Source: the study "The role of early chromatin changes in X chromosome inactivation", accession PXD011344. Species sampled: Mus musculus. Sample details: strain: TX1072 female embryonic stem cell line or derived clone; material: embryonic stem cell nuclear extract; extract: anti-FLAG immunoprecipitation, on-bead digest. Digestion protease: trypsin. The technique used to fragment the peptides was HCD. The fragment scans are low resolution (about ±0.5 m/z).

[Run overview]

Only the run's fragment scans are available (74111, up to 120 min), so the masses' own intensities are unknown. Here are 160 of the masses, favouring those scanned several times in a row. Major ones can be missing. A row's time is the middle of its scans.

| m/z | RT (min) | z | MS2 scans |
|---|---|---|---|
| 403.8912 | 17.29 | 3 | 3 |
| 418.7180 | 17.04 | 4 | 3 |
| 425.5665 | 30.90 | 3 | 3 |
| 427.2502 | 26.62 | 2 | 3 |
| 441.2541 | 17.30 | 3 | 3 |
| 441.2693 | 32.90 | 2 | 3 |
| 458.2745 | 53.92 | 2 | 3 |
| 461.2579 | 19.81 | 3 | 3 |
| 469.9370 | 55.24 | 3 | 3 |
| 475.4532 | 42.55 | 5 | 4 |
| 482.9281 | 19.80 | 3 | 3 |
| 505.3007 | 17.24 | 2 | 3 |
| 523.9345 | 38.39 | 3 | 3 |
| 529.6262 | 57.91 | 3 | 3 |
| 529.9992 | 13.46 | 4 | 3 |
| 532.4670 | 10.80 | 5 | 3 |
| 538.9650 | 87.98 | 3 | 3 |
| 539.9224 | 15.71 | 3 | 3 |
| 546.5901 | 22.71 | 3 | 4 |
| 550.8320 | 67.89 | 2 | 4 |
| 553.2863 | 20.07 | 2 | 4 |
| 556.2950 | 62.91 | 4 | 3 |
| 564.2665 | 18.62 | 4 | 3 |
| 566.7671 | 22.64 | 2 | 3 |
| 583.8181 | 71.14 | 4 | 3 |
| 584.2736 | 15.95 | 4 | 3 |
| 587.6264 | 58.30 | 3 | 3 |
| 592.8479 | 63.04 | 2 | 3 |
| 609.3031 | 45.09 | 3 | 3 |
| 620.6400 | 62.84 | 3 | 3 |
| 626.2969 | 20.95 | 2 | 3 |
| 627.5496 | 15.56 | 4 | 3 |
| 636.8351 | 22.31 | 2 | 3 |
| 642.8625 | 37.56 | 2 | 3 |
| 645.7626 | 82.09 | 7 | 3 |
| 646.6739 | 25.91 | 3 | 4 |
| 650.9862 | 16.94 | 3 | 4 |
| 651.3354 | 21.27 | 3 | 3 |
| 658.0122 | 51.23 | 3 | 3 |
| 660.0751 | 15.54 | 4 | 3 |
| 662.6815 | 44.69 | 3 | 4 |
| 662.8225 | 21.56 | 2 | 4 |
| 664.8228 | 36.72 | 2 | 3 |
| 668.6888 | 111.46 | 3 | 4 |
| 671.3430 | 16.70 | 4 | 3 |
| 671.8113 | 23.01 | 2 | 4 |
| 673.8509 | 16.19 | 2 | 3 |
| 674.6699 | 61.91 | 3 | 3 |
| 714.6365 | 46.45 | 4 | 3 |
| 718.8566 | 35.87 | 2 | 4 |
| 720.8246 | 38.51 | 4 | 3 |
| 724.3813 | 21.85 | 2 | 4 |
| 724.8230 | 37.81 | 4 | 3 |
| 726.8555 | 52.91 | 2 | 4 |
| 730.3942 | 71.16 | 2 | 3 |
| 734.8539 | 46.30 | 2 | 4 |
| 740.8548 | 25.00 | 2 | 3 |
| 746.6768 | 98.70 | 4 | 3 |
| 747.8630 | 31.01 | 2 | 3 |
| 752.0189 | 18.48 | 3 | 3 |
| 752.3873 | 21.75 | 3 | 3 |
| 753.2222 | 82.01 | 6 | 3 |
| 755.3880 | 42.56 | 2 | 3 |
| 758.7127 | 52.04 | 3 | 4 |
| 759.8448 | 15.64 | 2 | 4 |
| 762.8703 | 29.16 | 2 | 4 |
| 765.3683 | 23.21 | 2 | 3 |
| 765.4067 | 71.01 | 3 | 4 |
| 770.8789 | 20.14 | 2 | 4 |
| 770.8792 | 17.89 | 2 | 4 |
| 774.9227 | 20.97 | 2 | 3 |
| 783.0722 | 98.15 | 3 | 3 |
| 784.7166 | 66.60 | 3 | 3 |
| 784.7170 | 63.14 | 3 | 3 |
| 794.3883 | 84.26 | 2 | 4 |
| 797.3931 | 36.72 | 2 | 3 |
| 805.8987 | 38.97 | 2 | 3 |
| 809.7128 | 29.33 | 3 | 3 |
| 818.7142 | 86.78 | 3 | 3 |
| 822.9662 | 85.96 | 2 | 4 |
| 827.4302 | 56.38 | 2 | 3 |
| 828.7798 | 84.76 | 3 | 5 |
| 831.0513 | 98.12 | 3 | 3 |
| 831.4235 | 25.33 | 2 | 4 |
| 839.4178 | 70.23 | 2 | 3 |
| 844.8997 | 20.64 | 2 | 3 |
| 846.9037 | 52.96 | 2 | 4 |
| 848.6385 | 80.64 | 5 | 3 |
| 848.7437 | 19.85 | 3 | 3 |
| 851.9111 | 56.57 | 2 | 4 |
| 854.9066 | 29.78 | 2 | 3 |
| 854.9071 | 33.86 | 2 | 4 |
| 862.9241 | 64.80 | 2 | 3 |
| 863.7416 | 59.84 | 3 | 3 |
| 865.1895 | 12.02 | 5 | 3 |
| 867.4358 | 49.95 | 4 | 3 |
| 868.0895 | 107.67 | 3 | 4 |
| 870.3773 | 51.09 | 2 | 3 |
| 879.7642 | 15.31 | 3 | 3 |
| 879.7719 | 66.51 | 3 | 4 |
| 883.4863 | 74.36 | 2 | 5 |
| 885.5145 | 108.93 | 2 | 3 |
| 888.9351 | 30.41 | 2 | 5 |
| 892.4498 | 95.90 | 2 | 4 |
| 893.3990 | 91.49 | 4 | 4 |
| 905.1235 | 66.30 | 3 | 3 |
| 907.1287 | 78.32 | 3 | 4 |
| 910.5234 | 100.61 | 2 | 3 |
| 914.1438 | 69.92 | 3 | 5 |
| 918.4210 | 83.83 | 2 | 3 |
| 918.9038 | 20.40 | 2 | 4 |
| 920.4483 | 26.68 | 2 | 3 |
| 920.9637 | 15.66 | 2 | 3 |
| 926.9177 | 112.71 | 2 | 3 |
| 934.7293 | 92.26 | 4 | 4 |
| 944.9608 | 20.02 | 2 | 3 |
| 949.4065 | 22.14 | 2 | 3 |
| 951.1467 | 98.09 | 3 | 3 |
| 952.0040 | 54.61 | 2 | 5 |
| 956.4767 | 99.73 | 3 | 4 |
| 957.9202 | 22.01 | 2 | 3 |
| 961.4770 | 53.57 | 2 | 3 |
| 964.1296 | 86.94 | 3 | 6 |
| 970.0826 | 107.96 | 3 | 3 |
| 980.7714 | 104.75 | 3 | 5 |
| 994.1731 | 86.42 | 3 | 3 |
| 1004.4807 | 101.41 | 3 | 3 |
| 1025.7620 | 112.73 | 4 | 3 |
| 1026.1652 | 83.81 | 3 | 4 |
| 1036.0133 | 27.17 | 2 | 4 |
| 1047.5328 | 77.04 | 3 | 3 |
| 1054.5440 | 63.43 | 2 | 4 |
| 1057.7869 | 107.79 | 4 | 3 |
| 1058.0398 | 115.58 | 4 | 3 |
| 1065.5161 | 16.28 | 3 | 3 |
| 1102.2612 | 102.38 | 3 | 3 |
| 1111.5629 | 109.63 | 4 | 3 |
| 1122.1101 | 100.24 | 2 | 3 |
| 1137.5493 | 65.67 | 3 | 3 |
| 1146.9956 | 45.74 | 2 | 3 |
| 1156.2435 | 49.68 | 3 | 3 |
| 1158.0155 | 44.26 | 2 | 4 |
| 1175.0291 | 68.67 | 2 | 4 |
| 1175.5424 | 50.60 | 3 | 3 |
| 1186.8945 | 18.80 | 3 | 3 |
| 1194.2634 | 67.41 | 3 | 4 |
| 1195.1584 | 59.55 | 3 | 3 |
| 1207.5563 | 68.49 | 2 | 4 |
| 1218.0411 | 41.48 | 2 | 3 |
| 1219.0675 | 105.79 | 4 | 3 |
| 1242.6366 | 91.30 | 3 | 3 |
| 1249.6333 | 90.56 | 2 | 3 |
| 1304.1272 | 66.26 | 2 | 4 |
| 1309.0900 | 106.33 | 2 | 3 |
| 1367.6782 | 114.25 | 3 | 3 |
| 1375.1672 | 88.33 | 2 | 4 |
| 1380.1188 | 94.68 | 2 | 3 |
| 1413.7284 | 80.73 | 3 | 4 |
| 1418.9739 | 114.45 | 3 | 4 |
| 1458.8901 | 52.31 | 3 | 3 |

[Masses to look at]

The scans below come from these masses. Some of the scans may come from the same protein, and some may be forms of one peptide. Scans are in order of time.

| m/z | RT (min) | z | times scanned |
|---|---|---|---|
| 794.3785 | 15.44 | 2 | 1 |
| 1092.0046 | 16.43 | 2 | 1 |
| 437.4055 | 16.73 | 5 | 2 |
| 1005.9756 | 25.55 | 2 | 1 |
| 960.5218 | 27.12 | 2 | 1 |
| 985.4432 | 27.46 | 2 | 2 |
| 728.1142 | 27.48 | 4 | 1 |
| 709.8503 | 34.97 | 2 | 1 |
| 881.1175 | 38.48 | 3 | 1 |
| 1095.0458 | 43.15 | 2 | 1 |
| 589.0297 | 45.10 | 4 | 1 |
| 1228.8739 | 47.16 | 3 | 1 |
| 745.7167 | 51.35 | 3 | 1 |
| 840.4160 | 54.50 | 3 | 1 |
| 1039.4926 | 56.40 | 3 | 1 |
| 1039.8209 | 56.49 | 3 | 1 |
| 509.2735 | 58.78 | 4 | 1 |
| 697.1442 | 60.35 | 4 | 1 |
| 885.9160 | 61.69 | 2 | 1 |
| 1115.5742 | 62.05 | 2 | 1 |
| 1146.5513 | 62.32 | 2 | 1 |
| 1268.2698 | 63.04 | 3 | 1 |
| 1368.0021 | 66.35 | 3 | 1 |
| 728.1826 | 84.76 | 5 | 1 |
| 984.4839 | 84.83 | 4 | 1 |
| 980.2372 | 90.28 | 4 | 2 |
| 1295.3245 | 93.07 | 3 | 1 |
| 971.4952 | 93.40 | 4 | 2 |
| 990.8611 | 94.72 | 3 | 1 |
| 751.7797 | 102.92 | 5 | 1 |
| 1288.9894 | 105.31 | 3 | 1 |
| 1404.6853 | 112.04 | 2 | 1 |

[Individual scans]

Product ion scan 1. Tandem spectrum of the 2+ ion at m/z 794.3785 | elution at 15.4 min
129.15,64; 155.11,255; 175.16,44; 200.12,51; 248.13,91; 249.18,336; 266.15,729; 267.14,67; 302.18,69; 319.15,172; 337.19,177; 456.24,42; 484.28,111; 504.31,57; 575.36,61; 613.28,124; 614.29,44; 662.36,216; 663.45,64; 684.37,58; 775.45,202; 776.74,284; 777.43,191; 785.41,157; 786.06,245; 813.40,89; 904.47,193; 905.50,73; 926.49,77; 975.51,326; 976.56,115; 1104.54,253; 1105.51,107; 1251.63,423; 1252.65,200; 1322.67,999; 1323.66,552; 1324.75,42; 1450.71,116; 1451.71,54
Proposed peptide: HQAFEAELSANQSR
Posterior probability: 0.99
Source protein: Spectrin alpha chain, non-erythrocytic 1 (Sptan1, P16546)
Ions assigned: y1 175.16; b2-18 248.13; b2-17 249.18; b2 266.15; b3-18 319.15; b3 337.19; a4 456.24; b4 484.28; y4 504.31; y5 575.36; b5 613.28; b5 iso1 614.29; y6 662.36; y6 iso1 663.45; b6 684.37; y7 775.45; b7 813.40; y8 904.47; y8 iso1 905.50; b8 926.49; y9 975.51; y9 iso1 976.56; y10 1104.54; y10 iso1 1105.51; y11 1251.63; y11 iso1 1252.65; y12 1322.67; y12 iso1 1323.66; y13 1450.71; y13 iso1 1451.71

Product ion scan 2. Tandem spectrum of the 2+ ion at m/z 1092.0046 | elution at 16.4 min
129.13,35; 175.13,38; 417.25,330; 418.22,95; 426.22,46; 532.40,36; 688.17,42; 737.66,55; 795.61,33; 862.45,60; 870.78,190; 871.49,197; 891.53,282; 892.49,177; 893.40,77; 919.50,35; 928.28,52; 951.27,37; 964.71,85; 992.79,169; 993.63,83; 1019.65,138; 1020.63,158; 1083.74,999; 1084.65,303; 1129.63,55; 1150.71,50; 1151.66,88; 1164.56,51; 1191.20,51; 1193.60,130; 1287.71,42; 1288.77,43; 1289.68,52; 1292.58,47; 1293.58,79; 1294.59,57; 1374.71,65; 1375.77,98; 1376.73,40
Proposed peptide: EQADYCVSHMKPYVDGKGR
Posterior probability: 0.99
Source protein: Spectrin alpha chain, non-erythrocytic 1 (Sptan1, P16546)
Ions assigned: y1 175.13; y4 417.25; y4 iso1 418.22; b4-18 426.22; y5 532.40; y12^2+ 688.17; y13^2+ 737.66; y15^2+ 870.78; y8 891.53; y8 iso1 892.49; y16^2+ 928.28; y9 1019.65; y10 1150.71; b10 1164.56; y11 1287.71; b11 1292.58; y12 1374.71

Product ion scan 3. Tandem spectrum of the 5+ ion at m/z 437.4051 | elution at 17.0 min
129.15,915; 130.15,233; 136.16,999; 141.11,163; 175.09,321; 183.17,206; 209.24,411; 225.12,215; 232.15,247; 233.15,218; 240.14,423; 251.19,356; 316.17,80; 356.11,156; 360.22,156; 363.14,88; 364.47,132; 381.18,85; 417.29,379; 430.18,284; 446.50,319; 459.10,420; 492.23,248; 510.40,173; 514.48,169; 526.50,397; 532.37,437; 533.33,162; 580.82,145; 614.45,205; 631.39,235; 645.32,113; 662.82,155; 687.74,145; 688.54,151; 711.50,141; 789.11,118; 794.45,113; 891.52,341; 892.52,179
The same neutral mass as scan 2, at another charge. Recurring here: scan 2's y1, y4, y5, y8 and y12^2+.
Proposed peptide: EQADYCVSHMKPYVDGKGR
Posterior probability: 0.99
Source protein: Spectrin alpha chain, non-erythrocytic 1 (Sptan1, P16546)
Ions assigned: immonium Y 136.16; y1 175.09; y4^2+ 209.24; y2 232.15; b2-18 240.14; y6^2+ 316.17; y3 360.22; y4 417.29; y11^3+ 430.18; y8^2+ 446.50; y12^3+ 459.10; y13^3+ 492.23; y9^2+ 510.40; y14^3+ 526.50; y5 532.37; y5 iso1 533.33; y15^3+ 580.82; y6-17 614.45; y6 631.39; y12^2+ 687.74; y14^2+ 789.11; y7 794.45; y8 891.52; y8 iso1 892.52

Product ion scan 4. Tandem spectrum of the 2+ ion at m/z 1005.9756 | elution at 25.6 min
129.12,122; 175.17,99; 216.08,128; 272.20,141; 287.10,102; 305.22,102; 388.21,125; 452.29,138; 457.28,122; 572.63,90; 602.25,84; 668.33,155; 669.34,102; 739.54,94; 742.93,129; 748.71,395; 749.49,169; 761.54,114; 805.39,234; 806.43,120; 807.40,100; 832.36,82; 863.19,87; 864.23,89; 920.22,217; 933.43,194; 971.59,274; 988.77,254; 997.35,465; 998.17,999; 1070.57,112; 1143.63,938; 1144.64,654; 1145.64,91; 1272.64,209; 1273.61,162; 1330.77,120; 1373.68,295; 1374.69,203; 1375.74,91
Proposed peptide: TANTSYTEPIQHSEFSAK
Posterior probability: 0.99
Source protein: Retroelement silencing factor 1 (Resf1, Q5DTW7)
Ions assigned: y1-18 129.12; b3 287.10; y3 305.22; b4 388.21; y4 452.29; b5-18 457.28; y10^2+ 572.63; y6 668.33; y7 805.39; y7 iso1 806.43; y15^2+ 863.19; y16^2+ 920.22; y8 933.43; p-18^2+ 997.35; y10 1143.63; y10 iso1 1144.64; y11 1272.64; y11 iso1 1273.61; y12 1373.68; y12 iso1 1374.69

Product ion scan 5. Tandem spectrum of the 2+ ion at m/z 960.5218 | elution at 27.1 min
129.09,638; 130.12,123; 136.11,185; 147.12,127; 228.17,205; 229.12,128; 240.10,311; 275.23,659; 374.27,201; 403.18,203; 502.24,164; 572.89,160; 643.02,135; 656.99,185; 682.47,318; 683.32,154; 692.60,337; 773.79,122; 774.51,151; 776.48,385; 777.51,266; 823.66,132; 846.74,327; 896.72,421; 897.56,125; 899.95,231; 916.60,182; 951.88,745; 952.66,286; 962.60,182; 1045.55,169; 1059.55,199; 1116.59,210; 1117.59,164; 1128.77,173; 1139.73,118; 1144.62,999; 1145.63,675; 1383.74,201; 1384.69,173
Proposed peptide: VEVNDRQGFVPAAYVKK
Posterior probability: 0.99
Source protein: Spectrin alpha chain, non-erythrocytic 1 (Sptan1, P16546)
Ions assigned: y1-18 129.09; immonium Y 136.11; y1 147.12; b2 229.12; y2 275.23; y3 374.27; b10^2+ 572.89; b12^2+ 656.99; y12^2+ 682.47; b13^2+ 692.60; y7 776.48; b15^2+ 823.66; y15^2+ 846.74; p-18^2+ 951.88; b9 1045.55; a10 1116.59; b10 1144.62; b10 iso1 1145.63; b13 1383.74; b13 iso1 1384.69

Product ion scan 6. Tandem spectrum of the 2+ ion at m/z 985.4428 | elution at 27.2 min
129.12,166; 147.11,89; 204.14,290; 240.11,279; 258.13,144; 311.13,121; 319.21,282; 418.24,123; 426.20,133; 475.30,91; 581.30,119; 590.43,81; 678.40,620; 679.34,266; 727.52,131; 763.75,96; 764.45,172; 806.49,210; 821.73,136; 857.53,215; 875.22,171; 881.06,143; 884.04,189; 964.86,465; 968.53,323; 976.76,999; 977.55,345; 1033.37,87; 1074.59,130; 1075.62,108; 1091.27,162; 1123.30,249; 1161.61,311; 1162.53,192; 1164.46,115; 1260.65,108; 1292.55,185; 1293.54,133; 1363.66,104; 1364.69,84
Against scan 3, the neutral mass is about 213.12 Da lighter. Shifted by that mass: scan 3's y3 to 147.11 (y1 here), y4 to 204.14 (y2 here), y5 to 319.21 (y3 here), y6 to 418.24 (y4 here), y7 to 581.30 (y5 here).
Proposed peptide: EQADYCVSHMKPYVDGK
Posterior probability: 0.99
Source protein: Spectrin alpha chain, non-erythrocytic 1 (Sptan1, P16546)
Ions assigned: y1-18 129.12; y1 147.11; y2 204.14; b2-18 240.11; b2 258.13; b3-18 311.13; y3 319.21; y4 418.24; b4-18 426.20; y5 581.30; y6 678.40; y6 iso1 679.34; y7 806.49; y14^2+ 821.73; b15^2+ 884.04; p-18^2+ 976.76; b9 1033.37; y9 1074.59; y9 iso1 1075.62; y10 1161.61; y10 iso1 1162.53; b10 1164.46; y11 1260.65; b11 1292.55; b11 iso1 1293.54; y12 1363.66; y12 iso1 1364.69

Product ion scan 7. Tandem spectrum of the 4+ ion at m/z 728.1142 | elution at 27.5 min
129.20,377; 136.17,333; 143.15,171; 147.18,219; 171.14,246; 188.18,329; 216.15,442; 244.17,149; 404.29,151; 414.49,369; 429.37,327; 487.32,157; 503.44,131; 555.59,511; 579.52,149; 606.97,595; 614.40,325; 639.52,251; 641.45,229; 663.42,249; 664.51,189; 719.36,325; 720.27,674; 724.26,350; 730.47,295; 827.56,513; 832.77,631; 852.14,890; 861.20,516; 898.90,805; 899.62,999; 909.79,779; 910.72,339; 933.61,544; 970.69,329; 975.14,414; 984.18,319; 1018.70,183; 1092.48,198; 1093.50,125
Proposed peptide: NTSTVDKQDCPGPGPEKEQAPVQVSGIK
Posterior probability: 0.90
Source protein: Retroelement silencing factor 1 (Resf1, Q5DTW7)
Ions assigned: y1-18 129.20; y1 147.18; a2 188.18; b2 216.15; y4 or b4 404.29; y8^2+ 414.49; y5 or b5 503.44; y16^3+ 555.59; y18^3+ 606.97; y19^3+ 641.45; b13-18^2+ 663.42; y7 730.47; y8 827.56; y16^2+ 832.77; y17^2+ 861.20; y26^3+ or y9 898.90; y18^2+ 909.79; y20^2+ 1018.70; b10 1092.48; b10 iso1 1093.50

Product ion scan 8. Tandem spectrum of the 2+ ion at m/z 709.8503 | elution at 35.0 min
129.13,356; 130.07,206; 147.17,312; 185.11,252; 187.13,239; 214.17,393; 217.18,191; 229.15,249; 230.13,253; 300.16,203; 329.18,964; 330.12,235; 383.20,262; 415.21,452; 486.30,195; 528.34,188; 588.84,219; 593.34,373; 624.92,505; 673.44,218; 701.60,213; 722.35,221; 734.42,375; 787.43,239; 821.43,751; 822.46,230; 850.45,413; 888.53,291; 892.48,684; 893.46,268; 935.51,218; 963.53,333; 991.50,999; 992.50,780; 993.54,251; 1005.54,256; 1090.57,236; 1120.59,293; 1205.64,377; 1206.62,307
Proposed peptide: VNDVCTNGQDLIK
Posterior probability: 0.99
Source protein: Spectrin alpha chain, non-erythrocytic 1 (Sptan1, P16546)
Ions assigned: y1-18 129.13; y1 147.17; b2 214.17; b3 329.18; y6 673.44; y7 787.43; y8 888.53; y9 991.50; y9 iso1 992.50; y10 1090.57; y11 1205.64; y11 iso1 1206.62

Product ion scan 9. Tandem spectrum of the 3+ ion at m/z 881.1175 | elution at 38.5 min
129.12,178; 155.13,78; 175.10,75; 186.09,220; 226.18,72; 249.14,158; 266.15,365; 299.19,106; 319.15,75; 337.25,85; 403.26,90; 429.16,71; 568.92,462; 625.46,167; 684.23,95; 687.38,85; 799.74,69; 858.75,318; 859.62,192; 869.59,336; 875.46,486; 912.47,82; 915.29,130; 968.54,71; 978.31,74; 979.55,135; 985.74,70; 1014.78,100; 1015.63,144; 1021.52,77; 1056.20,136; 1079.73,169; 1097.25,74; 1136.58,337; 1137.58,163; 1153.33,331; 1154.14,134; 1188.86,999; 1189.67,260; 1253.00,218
Against scan 1, the neutral mass is about 1053.59 Da heavier. Recurring here: that scan's b2, b3 and b6.
Proposed peptide: HQAFEAELSANQSRIDALEKAGQK
Posterior probability: 0.90
Source protein: Spectrin alpha chain, non-erythrocytic 1 (Sptan1, P16546)
Ions assigned: y1-18 129.12; b2-17 249.14; b2 266.15; b3-18 319.15; b3 337.25; y4 403.26; b6 684.23; y16^2+ 858.75; p-18^3+ 875.46; y17^2+ 915.29; y18^2+ 979.55; b19^2+ 1056.20; y20^2+ 1079.73; y21^2+ 1153.33; y22^2+ 1188.86; y23^2+ 1253.00

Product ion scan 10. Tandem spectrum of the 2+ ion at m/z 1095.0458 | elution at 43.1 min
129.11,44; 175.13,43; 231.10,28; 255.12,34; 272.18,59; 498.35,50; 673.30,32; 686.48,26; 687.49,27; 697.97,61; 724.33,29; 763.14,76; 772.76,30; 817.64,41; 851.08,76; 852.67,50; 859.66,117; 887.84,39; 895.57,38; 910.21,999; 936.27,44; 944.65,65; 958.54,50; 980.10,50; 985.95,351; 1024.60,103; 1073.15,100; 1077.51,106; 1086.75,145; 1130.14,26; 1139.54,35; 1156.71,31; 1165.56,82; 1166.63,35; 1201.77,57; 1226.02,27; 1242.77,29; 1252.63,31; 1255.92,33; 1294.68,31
Proposed peptide: ASPDTPPERVDENGPELLPR
Posterior probability: 0.99
Source protein: Stalled ribosome sensor GCN1 (Gcn1, E9PVA8)
Ions assigned: y1 175.13; y2-17 255.12; y2 272.18; y4 498.35; y12^2+ 697.97; y15^2+ 859.66; y8 895.57; y16^2+ 910.21; y17-18^2+ 958.54; y9 1024.60; y10 1139.54; b11 1165.56; b11 iso1 1166.63; b12 1294.68

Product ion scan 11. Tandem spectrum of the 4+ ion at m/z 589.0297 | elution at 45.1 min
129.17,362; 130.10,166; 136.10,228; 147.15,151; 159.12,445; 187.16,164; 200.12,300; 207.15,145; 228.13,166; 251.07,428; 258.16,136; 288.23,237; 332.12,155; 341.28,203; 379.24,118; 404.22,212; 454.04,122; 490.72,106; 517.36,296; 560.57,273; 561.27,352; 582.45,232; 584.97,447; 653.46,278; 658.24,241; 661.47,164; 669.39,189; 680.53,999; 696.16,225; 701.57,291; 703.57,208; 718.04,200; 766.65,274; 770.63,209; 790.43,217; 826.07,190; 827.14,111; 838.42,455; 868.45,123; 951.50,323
Proposed peptide: LHQFFRDMDDEESWIKEK
Posterior probability: 0.99
Source protein: Spectrin alpha chain, non-erythrocytic 1 (Sptan1, P16546)
Ions assigned: y1-18 129.17; y1 147.15; immonium W 159.12; b2 251.07; y2-18 258.16; b3 379.24; y3 404.22; y4 517.36; y13^3+ 561.27; y9^2+ 582.45; b10^2+ 653.46; b11^2+ 718.04; y6 790.43; b13^2+ 826.07

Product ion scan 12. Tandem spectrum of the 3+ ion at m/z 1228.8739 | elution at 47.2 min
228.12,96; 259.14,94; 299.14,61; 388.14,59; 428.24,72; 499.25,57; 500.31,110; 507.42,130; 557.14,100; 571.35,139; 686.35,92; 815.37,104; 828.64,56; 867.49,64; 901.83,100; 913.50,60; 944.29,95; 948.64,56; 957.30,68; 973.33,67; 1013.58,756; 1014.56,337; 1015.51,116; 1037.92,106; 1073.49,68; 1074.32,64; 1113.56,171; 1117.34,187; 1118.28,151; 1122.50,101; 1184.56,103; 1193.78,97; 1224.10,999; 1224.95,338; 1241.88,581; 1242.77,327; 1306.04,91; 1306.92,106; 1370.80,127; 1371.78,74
Proposed peptide: GAVAEEEEEEEPAAGEDEELEEEAVPTEDAPQKK with an M+1 precursor
Posterior probability: 0.85
Source protein: Small subunit processome component 20 homolog (Utp20, Q5XG71)
Ions assigned: b3 228.12; b4 299.14; b5 428.24; y4 500.31; y9^2+ 507.42; b6 or y10^2+ 557.14; y5 571.35; y6 or b7 686.35; y7 or b8 815.37; b9 944.29; y26^3+ 957.30; y9 1013.58; y9 iso1 1014.56; b10 1073.49; y23^2+ 1241.88; y24^2+ 1306.04; y25^2+ 1370.80

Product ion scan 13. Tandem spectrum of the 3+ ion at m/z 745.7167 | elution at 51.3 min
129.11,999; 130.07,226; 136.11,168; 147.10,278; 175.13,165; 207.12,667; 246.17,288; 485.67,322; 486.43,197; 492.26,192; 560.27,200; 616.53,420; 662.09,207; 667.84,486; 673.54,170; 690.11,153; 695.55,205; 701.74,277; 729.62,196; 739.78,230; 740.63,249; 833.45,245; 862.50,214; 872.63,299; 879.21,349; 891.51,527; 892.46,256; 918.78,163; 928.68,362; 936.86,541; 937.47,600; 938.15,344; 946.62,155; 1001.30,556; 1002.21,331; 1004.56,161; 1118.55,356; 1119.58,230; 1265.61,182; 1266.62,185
Proposed peptide: SFKEEIVHFNISEDNTVVK
Posterior probability: 0.99
Source protein: Small subunit processome component 20 homolog (Utp20, Q5XG71)
Ions assigned: y1-18 129.11; y1 147.10; a2 207.12; y2 246.17; b8^2+ 485.67; b4 492.26; y5 or y10^2+ 560.27; b10^2+ 616.53; y17^3+ 667.84; y12^2+ 701.74; p-18^3+ 739.78; b7 833.45; y15^2+ 872.63; y8 891.51; y8 iso1 892.46; y16^2+ 937.47; y17^2+ 1001.30; y9 1004.56; y10 1118.55; y10 iso1 1119.58; y11 1265.61

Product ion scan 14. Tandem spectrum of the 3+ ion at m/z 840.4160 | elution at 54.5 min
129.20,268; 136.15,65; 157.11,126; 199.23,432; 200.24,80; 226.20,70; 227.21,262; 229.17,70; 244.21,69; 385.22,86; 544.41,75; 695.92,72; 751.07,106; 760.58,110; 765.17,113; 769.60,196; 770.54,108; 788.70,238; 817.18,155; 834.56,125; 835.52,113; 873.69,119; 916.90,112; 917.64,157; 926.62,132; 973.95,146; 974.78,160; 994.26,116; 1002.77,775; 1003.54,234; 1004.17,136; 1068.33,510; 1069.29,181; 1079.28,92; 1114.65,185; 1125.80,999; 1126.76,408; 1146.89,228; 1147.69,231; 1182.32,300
Proposed peptide: GVIDMGNSLIERGACAGSEDAVKAR
Posterior probability: 0.99
Source protein: Spectrin alpha chain, non-erythrocytic 1 (Sptan1, P16546)
Ions assigned: a2 129.20; b2 157.11; y2-17 229.17; b4 385.22; y5 544.41; y14^2+ 695.92; y15^2+ 760.58; y23^3+ or y7 788.70; y16^2+ 817.18; p-18^3+ 834.56; y17^2+ 873.69; y18^2+ 916.90; y19^2+ 973.95; y20^2+ 1002.77; y21^2+ 1068.33; y22^2+ 1125.80; y23^2+ 1182.32

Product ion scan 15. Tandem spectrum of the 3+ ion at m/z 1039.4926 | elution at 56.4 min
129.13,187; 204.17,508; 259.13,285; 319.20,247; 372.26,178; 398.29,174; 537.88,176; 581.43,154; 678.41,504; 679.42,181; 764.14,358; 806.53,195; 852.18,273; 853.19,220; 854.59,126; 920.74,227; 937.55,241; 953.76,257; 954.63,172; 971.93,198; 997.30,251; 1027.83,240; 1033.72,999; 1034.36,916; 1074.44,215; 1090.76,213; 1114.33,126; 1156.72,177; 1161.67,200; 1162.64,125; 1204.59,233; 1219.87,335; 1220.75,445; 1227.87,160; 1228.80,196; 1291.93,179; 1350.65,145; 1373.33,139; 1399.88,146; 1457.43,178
Against scan 6, the neutral mass is about 1146.58 Da heavier. Shared peaks include that scan's y2, y3, y5, y6, y7, y9 and y10. Shifted by that mass, divided by the ion's charge: scan 6's b15^2+ to 1457.43 (b24^2+ here).
Proposed peptide: EELYQNLTREQADYCVSHMKPYVDGK
Posterior probability: 0.90
Source protein: Spectrin alpha chain, non-erythrocytic 1 (Sptan1, P16546)
Ions assigned: y1-18 129.13; y2 204.17; b2 259.13; y3 319.20; b3 372.26; y9^2+ 537.88; y5 581.43; y6 678.41; y6 iso1 679.42; y13^2+ 764.14; y7 806.53; y8 937.55; y24^3+ 953.76; b24^3+ 971.93; p-18^3+ 1033.72; y9 1074.44; b18^2+ 1090.76; y19^2+ 1114.33; y10 1161.67; y10 iso1 1162.64; b20^2+ 1219.87; y21^2+ 1227.87; y22^2+ 1291.93; y23^2+ 1373.33; b23^2+ 1399.88; b24^2+ 1457.43

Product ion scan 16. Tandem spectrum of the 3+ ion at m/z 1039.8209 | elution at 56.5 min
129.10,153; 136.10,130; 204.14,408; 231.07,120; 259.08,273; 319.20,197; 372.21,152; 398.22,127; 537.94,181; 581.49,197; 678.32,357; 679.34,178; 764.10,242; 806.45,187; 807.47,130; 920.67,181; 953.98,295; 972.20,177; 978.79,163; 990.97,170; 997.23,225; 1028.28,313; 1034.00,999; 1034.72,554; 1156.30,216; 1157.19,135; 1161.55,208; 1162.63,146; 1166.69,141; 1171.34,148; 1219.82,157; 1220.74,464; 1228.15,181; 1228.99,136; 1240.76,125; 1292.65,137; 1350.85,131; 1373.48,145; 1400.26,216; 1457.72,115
Proposed peptide: EELYQNLTREQADYCVSHMKPYVDGK with an M+1 precursor
Posterior probability: 0.55
Other possibilities: EELYQNLTREQ[+0.9840]ADYCVSHMKPYVDGK 0.20; EELYQN[+0.9840]LTREQADYCVSHMKPYVDGK 0.10
Source protein: Spectrin alpha chain, non-erythrocytic 1 (Sptan1, P16546)
Ions assigned, assuming the first: y1-18 129.10; immonium Y 136.10; y2 204.14; a2 231.07; b2 259.08; y3 319.20; b3 372.21; y9^2+ 537.94; y10^2+ or y5 581.49; y6 678.32; y6 iso1 679.34; y13^2+ 764.10; y7 806.45; b16^2+ 978.79; b19^2+ 1156.30; y10 1161.55; y10 iso1 1162.63; y23^2+ 1373.48

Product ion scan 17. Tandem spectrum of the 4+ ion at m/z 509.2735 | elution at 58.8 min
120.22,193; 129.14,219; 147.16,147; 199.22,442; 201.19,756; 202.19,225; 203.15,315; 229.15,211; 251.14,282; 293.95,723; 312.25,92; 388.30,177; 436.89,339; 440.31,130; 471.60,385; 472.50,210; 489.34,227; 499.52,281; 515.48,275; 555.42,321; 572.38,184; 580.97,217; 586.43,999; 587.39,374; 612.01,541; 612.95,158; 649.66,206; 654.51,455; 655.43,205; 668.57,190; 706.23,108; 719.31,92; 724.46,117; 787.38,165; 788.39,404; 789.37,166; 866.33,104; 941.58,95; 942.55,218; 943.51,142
Proposed peptide: FMSHSEFKDLILPTIQK
Posterior probability: 0.99
Source protein: Stalled ribosome sensor GCN1 (Gcn1, E9PVA8)
Ions assigned: immonium F 120.22; y1-18 129.14; y1 147.16; a2 251.14; y5^2+ 293.95; y3 388.30; y4 489.34; b9^2+ 555.42; y5 586.43; y5 iso1 587.39; b10^2+ 612.01; b11^2+ 668.57; b6 719.31; b7 866.33

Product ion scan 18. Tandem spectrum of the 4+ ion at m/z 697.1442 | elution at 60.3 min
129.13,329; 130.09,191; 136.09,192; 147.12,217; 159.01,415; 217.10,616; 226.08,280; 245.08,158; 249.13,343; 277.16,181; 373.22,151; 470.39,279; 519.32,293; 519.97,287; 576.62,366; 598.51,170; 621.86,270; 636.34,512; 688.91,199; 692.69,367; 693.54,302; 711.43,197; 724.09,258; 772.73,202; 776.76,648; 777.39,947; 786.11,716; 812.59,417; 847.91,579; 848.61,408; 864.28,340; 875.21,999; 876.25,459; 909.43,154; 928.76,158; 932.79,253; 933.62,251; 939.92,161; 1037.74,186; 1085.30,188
Proposed peptide: MIWWANKEPRPPLEPQTIKPILK
Posterior probability: 0.99
Source protein: Stalled ribosome sensor GCN1 (Gcn1, E9PVA8)
Ions assigned: y1-18 129.13; y1 147.12; immonium W 159.01; a2 217.10; b2 245.08; y3 373.22; y4 470.39; y9^2+ 519.32; y15^3+ 576.62; y5 598.51; y12^2+ 688.91; y6 711.43; y20^3+ 786.11; y7 812.59; y21^3+ 847.91; y15^2+ 864.28; b14^2+ 875.21; y16^2+ 928.76; y9 1037.74; y19^2+ 1085.30

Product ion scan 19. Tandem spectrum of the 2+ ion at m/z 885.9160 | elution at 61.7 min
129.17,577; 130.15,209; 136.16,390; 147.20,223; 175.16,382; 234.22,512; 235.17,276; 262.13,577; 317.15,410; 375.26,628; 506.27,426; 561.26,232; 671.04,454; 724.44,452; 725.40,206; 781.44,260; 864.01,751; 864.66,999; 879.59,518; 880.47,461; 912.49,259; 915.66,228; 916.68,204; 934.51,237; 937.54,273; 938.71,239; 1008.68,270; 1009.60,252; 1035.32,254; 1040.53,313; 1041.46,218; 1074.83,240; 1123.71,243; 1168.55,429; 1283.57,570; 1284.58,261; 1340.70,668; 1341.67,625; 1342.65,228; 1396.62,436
Proposed peptide: NFILDQCNVYNSGQR
Posterior probability: 0.99
Source protein: Heterogeneous nuclear ribonucleoprotein U-like protein 2 (Hnrnpul2, Q00PI9)
Ions assigned: immonium Y 136.16; y1 175.16; a2 234.22; b2 262.13; b3 375.26; y5 561.26; y6 724.44; y6 iso1 725.40; y8 937.54; y9 1040.53; y9 iso1 1041.46; y10 1168.55; y11 1283.57; y11 iso1 1284.58; y12 1396.62

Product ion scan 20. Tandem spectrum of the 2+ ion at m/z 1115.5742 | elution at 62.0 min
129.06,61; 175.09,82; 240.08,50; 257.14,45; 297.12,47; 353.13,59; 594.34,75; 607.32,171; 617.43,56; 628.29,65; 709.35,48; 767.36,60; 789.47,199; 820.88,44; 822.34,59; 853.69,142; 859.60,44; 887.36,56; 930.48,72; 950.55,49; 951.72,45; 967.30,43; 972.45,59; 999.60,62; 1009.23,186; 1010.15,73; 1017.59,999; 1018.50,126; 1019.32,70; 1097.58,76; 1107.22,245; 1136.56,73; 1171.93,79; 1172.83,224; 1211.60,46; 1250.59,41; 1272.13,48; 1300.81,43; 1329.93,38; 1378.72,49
Proposed peptide: [-17.0265]-QGQIDNQYQSLLELGEKRK
Posterior probability: 0.90
Source protein: a variant or close relative of Spectrin alpha chain, non-erythrocytic 1 (Sptan1, P16546)
Ions assigned: y1-18 129.06; b3 297.12; y5 617.43; b7 767.36; y14^2+ 853.69; y7 859.60; b8 930.48; y10 1172.83; y11 1300.81

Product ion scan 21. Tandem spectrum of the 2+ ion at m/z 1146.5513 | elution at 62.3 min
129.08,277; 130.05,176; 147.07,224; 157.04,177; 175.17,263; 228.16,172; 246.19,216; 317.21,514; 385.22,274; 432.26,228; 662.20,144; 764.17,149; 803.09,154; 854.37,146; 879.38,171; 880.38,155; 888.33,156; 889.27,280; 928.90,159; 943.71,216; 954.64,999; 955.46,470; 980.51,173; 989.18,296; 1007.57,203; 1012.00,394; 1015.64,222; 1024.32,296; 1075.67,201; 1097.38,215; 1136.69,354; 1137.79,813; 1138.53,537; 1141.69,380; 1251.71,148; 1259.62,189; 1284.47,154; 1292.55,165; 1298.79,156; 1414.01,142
Against scan 14, this peptide measures about 227.14 Da lighter. Shared peaks include scan 14's b2 and b4. Moved by the same mass, divided by the ion's charge: that scan's y5 to 317.21 (y3 here), y20^2+ to 889.27 (y18^2+ here), y21^2+ to 954.64 (y19^2+ here), y22^2+ to 1012.00 (y20^2+ here).
Proposed peptide: GVIDMGNSLIERGACAGSEDAVK
Posterior probability: 0.99
Source protein: Spectrin alpha chain, non-erythrocytic 1 (Sptan1, P16546)
Ions assigned: a2 or y1-18 129.08; y1 147.07; b2 157.04; y2-18 228.16; y2 246.19; y3 317.21; b4 385.22; y4 432.26; y9 879.38; y18^2+ 889.27; y19^2+ 954.64; y11 1007.57; y20^2+ 1012.00; p-18^2+ 1137.79; p-17^2+ 1138.53; y13 1292.55

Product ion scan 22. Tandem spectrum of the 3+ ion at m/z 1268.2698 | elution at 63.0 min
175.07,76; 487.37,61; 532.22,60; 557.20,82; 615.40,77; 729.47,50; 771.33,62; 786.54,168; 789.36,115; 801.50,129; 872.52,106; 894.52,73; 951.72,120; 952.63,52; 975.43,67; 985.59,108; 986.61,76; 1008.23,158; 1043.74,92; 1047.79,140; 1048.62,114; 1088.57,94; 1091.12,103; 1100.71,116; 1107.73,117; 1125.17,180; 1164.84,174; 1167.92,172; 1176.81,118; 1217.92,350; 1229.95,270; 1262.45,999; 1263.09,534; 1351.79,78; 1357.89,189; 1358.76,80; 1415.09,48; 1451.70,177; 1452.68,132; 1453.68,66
Proposed peptide: DADETKEWIEEKNQALNTDNYGHDLASVQALQR with an M+1 precursor
Posterior probability: 0.70
Other possibilities: DADETKEWIEEKN[+0.9840]QALNTDNYGHDLASVQALQR 0.05; DADETKEWIEEKNQALN[+0.9840]TDNYGHDLASVQALQR 0.05
Source protein: Spectrin alpha chain, non-erythrocytic 1 (Sptan1, P16546)
Ions assigned, assuming the first: y1 175.07; y4 487.37; b5 532.22; y5 615.40; y13^2+ 729.47; b7-18 771.33; y14^2+ 786.54; b7 789.36; y7 801.50; y8 872.52; y17^2+ 951.72; b8 975.43; y9 985.59; y9 iso1 986.61; y18^2+ or b17^2+ 1008.23; y19^2+ 1043.74; b9 1088.57; y28^3+ 1091.12; y10 1100.71; y20^2+ 1107.73; y21^2+ 1164.84; y32^3+ 1229.95; b23^2+ 1351.79; y24^2+ 1357.89

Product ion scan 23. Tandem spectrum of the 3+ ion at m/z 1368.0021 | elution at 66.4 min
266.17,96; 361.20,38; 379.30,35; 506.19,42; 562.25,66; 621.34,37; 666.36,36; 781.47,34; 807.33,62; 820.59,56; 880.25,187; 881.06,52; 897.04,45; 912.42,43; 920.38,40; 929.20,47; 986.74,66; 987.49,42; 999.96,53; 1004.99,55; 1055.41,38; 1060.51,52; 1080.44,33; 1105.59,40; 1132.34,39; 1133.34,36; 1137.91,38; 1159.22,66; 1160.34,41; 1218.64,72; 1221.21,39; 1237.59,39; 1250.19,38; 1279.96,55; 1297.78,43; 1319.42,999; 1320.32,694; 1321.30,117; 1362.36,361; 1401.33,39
Proposed peptide: HQLLEADISAHEDRLKDLNSQADSLMTSSAFDTSQVK with an M+1 precursor
Posterior probability: 0.40
Source protein: Spectrin alpha chain, non-erythrocytic 1 (Sptan1, P16546), if the peptide is right
Ions assigned: b2 266.17; b3-18 361.20; b3 379.30; y5 562.25; b5 621.34; b8 920.38; b17^2+ 986.74; y19-18^2+ 999.96; b10-18 1060.51; b36^3+ 1319.42

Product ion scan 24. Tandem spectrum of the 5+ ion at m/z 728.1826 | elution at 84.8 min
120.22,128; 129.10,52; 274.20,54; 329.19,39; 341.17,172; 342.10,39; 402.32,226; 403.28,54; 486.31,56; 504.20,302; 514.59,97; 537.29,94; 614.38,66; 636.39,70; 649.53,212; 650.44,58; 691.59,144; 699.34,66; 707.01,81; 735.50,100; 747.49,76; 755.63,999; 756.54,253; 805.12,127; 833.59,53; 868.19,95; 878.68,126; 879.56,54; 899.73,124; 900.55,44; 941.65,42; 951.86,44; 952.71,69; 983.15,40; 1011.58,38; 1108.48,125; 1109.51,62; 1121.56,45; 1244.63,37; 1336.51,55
Proposed peptide: LSQYLDSSQVKPLFQFFVPDALNDRNPDVRK
Posterior probability: 0.90
Source protein: Stalled ribosome sensor GCN1 (Gcn1, E9PVA8)
Ions assigned: immonium F 120.22; y1-18 129.10; b3 329.19; y3 402.32; y3 iso1 403.28; y5 614.38; y11^2+ 649.53; y12^2+ 707.01; y13^2+ 755.63; y14^2+ 805.12; b15^2+ 868.19; y15^2+ 878.68; b16^2+ 941.65; y16^2+ 951.86; y26^3+ 1011.58; b10 1121.56

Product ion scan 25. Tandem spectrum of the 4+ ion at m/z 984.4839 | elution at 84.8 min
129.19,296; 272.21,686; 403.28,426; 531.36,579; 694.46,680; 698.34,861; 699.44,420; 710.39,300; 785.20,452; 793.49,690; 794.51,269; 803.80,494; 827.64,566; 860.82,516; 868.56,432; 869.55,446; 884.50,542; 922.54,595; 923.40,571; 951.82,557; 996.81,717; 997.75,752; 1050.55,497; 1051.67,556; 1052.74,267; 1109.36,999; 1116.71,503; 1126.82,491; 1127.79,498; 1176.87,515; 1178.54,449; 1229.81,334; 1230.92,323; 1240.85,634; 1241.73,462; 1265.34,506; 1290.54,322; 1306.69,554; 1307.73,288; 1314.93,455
Proposed peptide: LKDIN[+0.9840]KVAEDLESEGLM[+15.9949]AEEVQAVQQQEVYGAMPR
Posterior probability: 0.35
Other possibilities: LKDINKVAEDLESEGLM[+15.9949]AEEVQAVQ[+0.9840]QQEVYGAMPR 0.25; LKDINKVAEDLESEGLM[+15.9949]AEEVQAVQQQEVYGAMPR with an M+1 precursor 0.10; LKDINKVAEDLESEGLM[+15.9949]AEEVQ[+0.9840]AVQQQEVYGAMPR 0.05
Source protein: Spectrin alpha chain, non-erythrocytic 1 (Sptan1, P16546), if the peptide is right
Ions assigned, assuming the first: y2 272.21; y3 403.28; y5 531.36; y6 694.46; y7 793.49; y8 922.54; y9 1050.55; b20^2+ 1116.71; b10 1127.79; y10 or b32^3+ 1178.54; b11 1240.85; b11 iso1 1241.73; y11 1306.69; y11 iso1 1307.73

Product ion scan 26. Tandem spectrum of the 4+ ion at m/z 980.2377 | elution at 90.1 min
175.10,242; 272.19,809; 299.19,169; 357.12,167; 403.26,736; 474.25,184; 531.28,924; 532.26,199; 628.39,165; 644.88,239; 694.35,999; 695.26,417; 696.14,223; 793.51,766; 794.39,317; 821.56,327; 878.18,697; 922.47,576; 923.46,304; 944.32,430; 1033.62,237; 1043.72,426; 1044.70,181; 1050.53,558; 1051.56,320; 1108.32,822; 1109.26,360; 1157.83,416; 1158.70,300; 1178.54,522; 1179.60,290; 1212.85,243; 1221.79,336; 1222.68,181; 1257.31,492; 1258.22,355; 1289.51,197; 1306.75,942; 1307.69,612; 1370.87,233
Proposed peptide: LKDINKVAEDLESEGLMAEEVQAVQQQEVYGAMPR
Posterior probability: 0.99
Source protein: Spectrin alpha chain, non-erythrocytic 1 (Sptan1, P16546)
Ions assigned: y1 175.10; y2 272.19; b3 or b6^2+ 357.12; y3 403.26; y4 474.25; y5 531.28; y5 iso1 532.26; y6 694.35; y6 iso1 695.26; y7 793.51; y7 iso1 794.39; b15^2+ 821.56; b16^2+ 878.18; y8 922.47; y8 iso1 923.46; b19^2+ 1043.72; y9 1050.53; y9 iso1 1051.56; b20^2+ 1108.32; b21^2+ 1157.83; y10 1178.54; y10 iso1 1179.60; b22-18^2+ 1212.85; b22^2+ 1221.79; b23^2+ 1257.31; b24^2+ or y11 1306.75; b25^2+ 1370.87

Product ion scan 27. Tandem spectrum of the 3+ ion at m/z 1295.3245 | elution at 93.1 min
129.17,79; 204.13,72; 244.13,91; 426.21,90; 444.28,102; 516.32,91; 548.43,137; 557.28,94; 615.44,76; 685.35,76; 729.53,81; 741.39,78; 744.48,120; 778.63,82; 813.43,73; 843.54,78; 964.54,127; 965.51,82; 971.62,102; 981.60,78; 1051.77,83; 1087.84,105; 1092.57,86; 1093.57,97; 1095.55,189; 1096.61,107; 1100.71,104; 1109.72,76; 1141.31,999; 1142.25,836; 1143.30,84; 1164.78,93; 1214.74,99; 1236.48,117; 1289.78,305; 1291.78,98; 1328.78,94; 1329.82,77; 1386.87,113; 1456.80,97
Proposed peptide: EANELQQWITEKEAALTNEEVGADLEQVEVLQKK with an M+1 precursor
Posterior probability: 0.85
Source protein: Spectrin alpha chain, non-erythrocytic 1 (Sptan1, P16546)
Ions assigned: y1-18 129.17; b4-18 426.21; b4 444.28; y4 516.32; b5 557.28; y5 615.44; b6 685.35; y6 744.48; y14^2+ 778.63; b7 813.43; y7 843.54; y17^2+ 964.54; y8 971.62; b8-18 981.60; b9-17 1095.55; b9-17 iso1 1096.61; y9 1100.71; y29^3+ 1109.72; y30-18^3+ 1141.31; b20^2+ 1164.78; y11 1328.78; y11 iso1 1329.82; y13 1456.80

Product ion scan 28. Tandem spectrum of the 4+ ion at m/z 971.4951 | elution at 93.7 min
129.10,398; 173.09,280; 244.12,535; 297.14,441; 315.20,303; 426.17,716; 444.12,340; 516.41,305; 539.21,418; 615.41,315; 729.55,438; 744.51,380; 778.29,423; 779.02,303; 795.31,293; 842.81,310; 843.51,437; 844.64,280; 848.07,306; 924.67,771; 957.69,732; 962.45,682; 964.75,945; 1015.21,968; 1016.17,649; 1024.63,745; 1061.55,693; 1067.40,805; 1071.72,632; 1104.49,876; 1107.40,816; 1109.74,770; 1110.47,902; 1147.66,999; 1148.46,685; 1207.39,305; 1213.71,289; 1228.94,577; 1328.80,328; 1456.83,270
Proposed peptide: EANELQQWITEKEAALTNEEVGADLEQVEVLQKK
Posterior probability: 0.99
Source protein: Spectrin alpha chain, non-erythrocytic 1 (Sptan1, P16546)
Ions assigned: y1-18 129.10; a2 173.09; b3-18 297.14; b3 315.20; b4-18 426.17; b4 444.12; y4 516.41; b5-18 539.21; y5 615.41; y6 744.51; b7-18 795.31; y7 843.51; y7 iso1 844.64; y23^3+ 848.07; y25^3+ 924.67; y26^3+ 962.45; y17^2+ 964.75; y18^2+ 1015.21; y19^2+ 1071.72; y20^2+ 1107.40; y29^3+ 1109.74; y30^3+ 1147.66; y22^2+ 1207.39; y10 or b10 1213.71; y11 1328.80; y13 or b26^2+ 1456.83

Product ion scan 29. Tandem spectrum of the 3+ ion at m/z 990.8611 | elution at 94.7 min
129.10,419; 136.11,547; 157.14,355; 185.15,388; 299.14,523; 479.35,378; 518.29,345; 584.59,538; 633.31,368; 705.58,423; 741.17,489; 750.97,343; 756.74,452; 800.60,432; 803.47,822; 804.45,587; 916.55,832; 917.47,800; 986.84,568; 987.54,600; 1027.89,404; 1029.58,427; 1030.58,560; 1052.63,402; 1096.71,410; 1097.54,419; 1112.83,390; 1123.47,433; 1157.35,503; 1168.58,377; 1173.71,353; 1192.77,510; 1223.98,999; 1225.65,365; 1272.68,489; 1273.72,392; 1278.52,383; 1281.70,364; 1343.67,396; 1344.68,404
Proposed peptide: AINVQ[+0.9840]EEKIAALQAFADQLIAVDHYAK
Posterior probability: 0.80
Other possibilities: AIN[+0.9840]VQEEKIAALQAFADQLIAVDHYAK 0.05
Source protein: Spectrin alpha chain, non-erythrocytic 1 (Sptan1, P16546)
Ions assigned, assuming the first: y1-18 129.10; immonium Y 136.11; a2 157.14; b2 185.15; b3 299.14; y4 518.29; y5 633.31; b13^2+ 705.58; b14^2+ 741.17; y7 803.47; y8 916.55; b19^2+ 1027.89; y9 1029.58; b10 1097.54; b11 1168.58; y11 1272.68; y11 iso1 1273.72; b12 1281.70; y12 1343.67; y12 iso1 1344.68

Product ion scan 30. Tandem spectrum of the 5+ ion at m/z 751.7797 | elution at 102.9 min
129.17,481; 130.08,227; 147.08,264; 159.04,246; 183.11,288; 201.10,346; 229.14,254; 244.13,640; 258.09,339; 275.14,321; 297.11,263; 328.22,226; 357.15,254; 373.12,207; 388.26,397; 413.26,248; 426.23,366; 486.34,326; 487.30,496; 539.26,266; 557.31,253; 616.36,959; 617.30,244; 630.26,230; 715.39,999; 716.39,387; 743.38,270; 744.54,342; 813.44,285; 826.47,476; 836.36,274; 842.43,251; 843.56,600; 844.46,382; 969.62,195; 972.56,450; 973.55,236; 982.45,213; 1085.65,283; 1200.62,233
Compared with scan 28, this peptide measures about 128.09 Da lighter. Shifted by that mass: scan 28's y4 to 388.26 (y3 here), y5 to 487.30 (y4 here), y6 to 616.36 (y5 here), y7 to 715.39 (y6 here), y11 to 1200.62 (y10 here).
Proposed peptide: EANELQQWITEKEAALTNEEVGADLEQVEVLQK
Posterior probability: 0.90
Source protein: Spectrin alpha chain, non-erythrocytic 1 (Sptan1, P16546)
Ions assigned: y1-18 129.17; y1 147.08; immonium W 159.04; b2-18 183.11; b2 201.10; y4^2+ 244.13; y2 275.14; b3-18 297.11; y3 388.26; b4-18 426.23; y4 487.30; b5-18 539.26; b5 557.31; y5 616.36; y5 iso1 617.30; y6 715.39; y6 iso1 716.39; b7 813.44; y7-17 826.47; b14^2+ 836.36; y23-18^3+ or y23-17^3+ 842.43; y7 843.56; y7 iso1 844.46; b17-18^2+ 969.62; y8 972.56; y8 iso1 973.55; b8-17 982.45; y9 1085.65; y10 1200.62

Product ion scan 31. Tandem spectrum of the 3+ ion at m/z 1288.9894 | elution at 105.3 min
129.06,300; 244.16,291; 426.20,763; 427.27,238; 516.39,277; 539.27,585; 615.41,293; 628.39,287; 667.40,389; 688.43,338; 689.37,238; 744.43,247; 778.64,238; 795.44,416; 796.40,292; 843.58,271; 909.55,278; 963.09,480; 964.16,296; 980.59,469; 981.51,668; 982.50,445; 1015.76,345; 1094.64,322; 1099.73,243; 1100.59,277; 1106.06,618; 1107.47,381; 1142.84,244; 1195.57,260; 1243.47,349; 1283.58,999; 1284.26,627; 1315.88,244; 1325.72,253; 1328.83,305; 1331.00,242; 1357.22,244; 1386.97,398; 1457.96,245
Proposed peptide: EANELQQWIT[-18.0106]EKEAALTNEEVGADLEQVEVLQKK
Posterior probability: 0.30
Other possibilities: EANELQQWITEKE[-18.0106]AALTNEEVGADLEQVEVLQKK 0.15; EANELQQWITE[-18.0106]KEAALTNEEVGADLEQVEVLQKK 0.10; EANE[-18.0106]LQQWITEKEAALTNEEVGADLEQVEVLQKK 0.05
Source protein: Spectrin alpha chain, non-erythrocytic 1 (Sptan1, P16546), if the peptide is right
Ions assigned, assuming the first: y1-18 129.06; b4-18 426.20; b4-18 iso1 427.27; y4 516.39; b5-18 539.27; y5 615.41; b6-18 667.40; y6 744.43; y14^2+ 778.64; b7-18 795.44; y7 843.58; b8-18 981.51; b8-18 iso1 982.50; y9 1100.59; y20^2+ 1107.47; y21^2+ 1142.84; b10 1195.57; y11 1328.83

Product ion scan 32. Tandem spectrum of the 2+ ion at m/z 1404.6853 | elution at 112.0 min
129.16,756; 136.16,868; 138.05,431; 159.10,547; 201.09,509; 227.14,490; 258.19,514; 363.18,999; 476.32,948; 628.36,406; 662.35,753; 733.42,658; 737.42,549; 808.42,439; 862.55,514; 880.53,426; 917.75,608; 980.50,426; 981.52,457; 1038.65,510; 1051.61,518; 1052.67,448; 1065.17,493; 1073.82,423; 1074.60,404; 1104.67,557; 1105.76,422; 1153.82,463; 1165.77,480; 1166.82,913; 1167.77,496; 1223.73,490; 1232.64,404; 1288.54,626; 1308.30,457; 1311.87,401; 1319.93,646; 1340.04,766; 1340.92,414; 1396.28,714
Proposed peptide: LGESQTLQQFSRDVDEIEAWISEK
Posterior probability: 0.90
Source protein: Spectrin alpha chain, non-erythrocytic 1 (Sptan1, P16546)
Ions assigned: y1-18 129.16; immonium W 159.10; y3 363.18; y4 476.32; y5 662.35; y6 733.42; y7 862.55; b18^2+ 1038.65; y9 1104.67; y9 iso1 1105.76; b21^2+ 1223.73; y22^2+ 1319.93

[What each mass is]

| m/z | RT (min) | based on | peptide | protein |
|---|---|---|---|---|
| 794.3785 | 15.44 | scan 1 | HQAFEAELSANQSR | Sptan1 |
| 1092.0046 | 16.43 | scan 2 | EQADYCVSHMKPYVDGKGR | Sptan1 |
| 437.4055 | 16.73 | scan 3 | EQADYCVSHMKPYVDGKGR | Sptan1 |
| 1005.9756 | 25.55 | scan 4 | TANTSYTEPIQHSEFSAK | Resf1 |
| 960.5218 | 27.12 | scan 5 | VEVNDRQGFVPAAYVKK | Sptan1 |
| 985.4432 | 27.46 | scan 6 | EQADYCVSHMKPYVDGK | Sptan1 |
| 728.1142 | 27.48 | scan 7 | NTSTVDKQDCPGPGPEKEQAPVQVSGIK | Resf1 |
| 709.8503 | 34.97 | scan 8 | VNDVCTNGQDLIK | Sptan1 |
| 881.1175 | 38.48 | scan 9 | HQAFEAELSANQSRIDALEKAGQK | Sptan1 |
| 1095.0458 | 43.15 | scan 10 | ASPDTPPERVDENGPELLPR | Gcn1 |
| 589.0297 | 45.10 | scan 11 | LHQFFRDMDDEESWIKEK | Sptan1 |
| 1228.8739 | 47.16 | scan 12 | GAVAEEEEEEEPAAGEDEELEEEAVPTEDAPQKK with an M+1 precursor | Utp20 |
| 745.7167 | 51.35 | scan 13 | SFKEEIVHFNISEDNTVVK | Utp20 |
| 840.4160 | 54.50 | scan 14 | GVIDMGNSLIERGACAGSEDAVKAR | Sptan1 |
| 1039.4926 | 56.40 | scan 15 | EELYQNLTREQADYCVSHMKPYVDGK | Sptan1 |
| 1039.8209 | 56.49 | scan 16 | EELYQNLTREQADYCVSHMKPYVDGK with an M+1 precursor (modification uncertain) | Sptan1 |
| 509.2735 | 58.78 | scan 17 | FMSHSEFKDLILPTIQK | Gcn1 |
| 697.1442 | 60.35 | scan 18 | MIWWANKEPRPPLEPQTIKPILK | Gcn1 |
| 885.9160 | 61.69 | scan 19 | NFILDQCNVYNSGQR | Hnrnpul2 |
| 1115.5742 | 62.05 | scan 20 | [-17.0265]-QGQIDNQYQSLLELGEKRK | a variant or close relative of Sptan1 |
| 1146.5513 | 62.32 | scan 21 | GVIDMGNSLIERGACAGSEDAVK | Sptan1 |
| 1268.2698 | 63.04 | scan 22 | DADETKEWIEEKNQALNTDNYGHDLASVQALQR with an M+1 precursor (modification uncertain) | Sptan1 |
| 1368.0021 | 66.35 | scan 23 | HQLLEADISAHEDRLKDLNSQADSLMTSSAFDTSQVK with an M+1 precursor (only a guess) | Sptan1, if the peptide is right |
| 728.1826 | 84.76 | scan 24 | LSQYLDSSQVKPLFQFFVPDALNDRNPDVRK | Gcn1 |
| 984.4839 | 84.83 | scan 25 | LKDIN[+0.9840]KVAEDLESEGLM[+15.9949]AEEVQAVQQQEVYGAMPR (only a guess) | Sptan1, if the peptide is right |
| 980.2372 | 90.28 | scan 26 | LKDINKVAEDLESEGLMAEEVQAVQQQEVYGAMPR | Sptan1 |
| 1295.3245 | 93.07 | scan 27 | EANELQQWITEKEAALTNEEVGADLEQVEVLQKK with an M+1 precursor | Sptan1 |
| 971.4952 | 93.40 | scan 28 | EANELQQWITEKEAALTNEEVGADLEQVEVLQKK | Sptan1 |
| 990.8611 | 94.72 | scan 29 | AINVQ[+0.9840]EEKIAALQAFADQLIAVDHYAK (site uncertain) | Sptan1 |
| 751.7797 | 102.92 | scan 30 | EANELQQWITEKEAALTNEEVGADLEQVEVLQK | Sptan1 |
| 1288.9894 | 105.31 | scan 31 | EANELQQWIT[-18.0106]EKEAALTNEEVGADLEQVEVLQKK (only a guess) | Sptan1, if the peptide is right |
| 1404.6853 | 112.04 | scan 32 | LGESQTLQQFSRDVDEIEAWISEK | Sptan1 |

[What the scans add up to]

- Scans 1, 2, 3, 5, 6, 8, 9, 11, 14, 15, 16, 20, 21, 22, 26, 27, 28, 29, 30 and 32: 17 peptides of Spectrin alpha chain, non-erythrocytic 1 (Sptan1, P16546) or of its close relatives. Scans 23, 25 and 31 may belong here too.
- Scans 4 and 7: 2 peptides of Retroelement silencing factor 1 (Resf1, Q5DTW7). These scans cover residues 423-440 and 1420-1447 of its 1521 residues.
- Scans 10, 17, 18 and 24: 4 peptides of Stalled ribosome sensor GCN1 (Gcn1, E9PVA8). These scans cover residues 252-268, 1018-1037, 1244-1274 and 2573-2595 of its 2671 residues.
- Scans 12 and 13: 2 peptides of Small subunit processome component 20 homolog (Utp20, Q5XG71). These scans cover residues 873-906 and 984-1002 of its 2788 residues.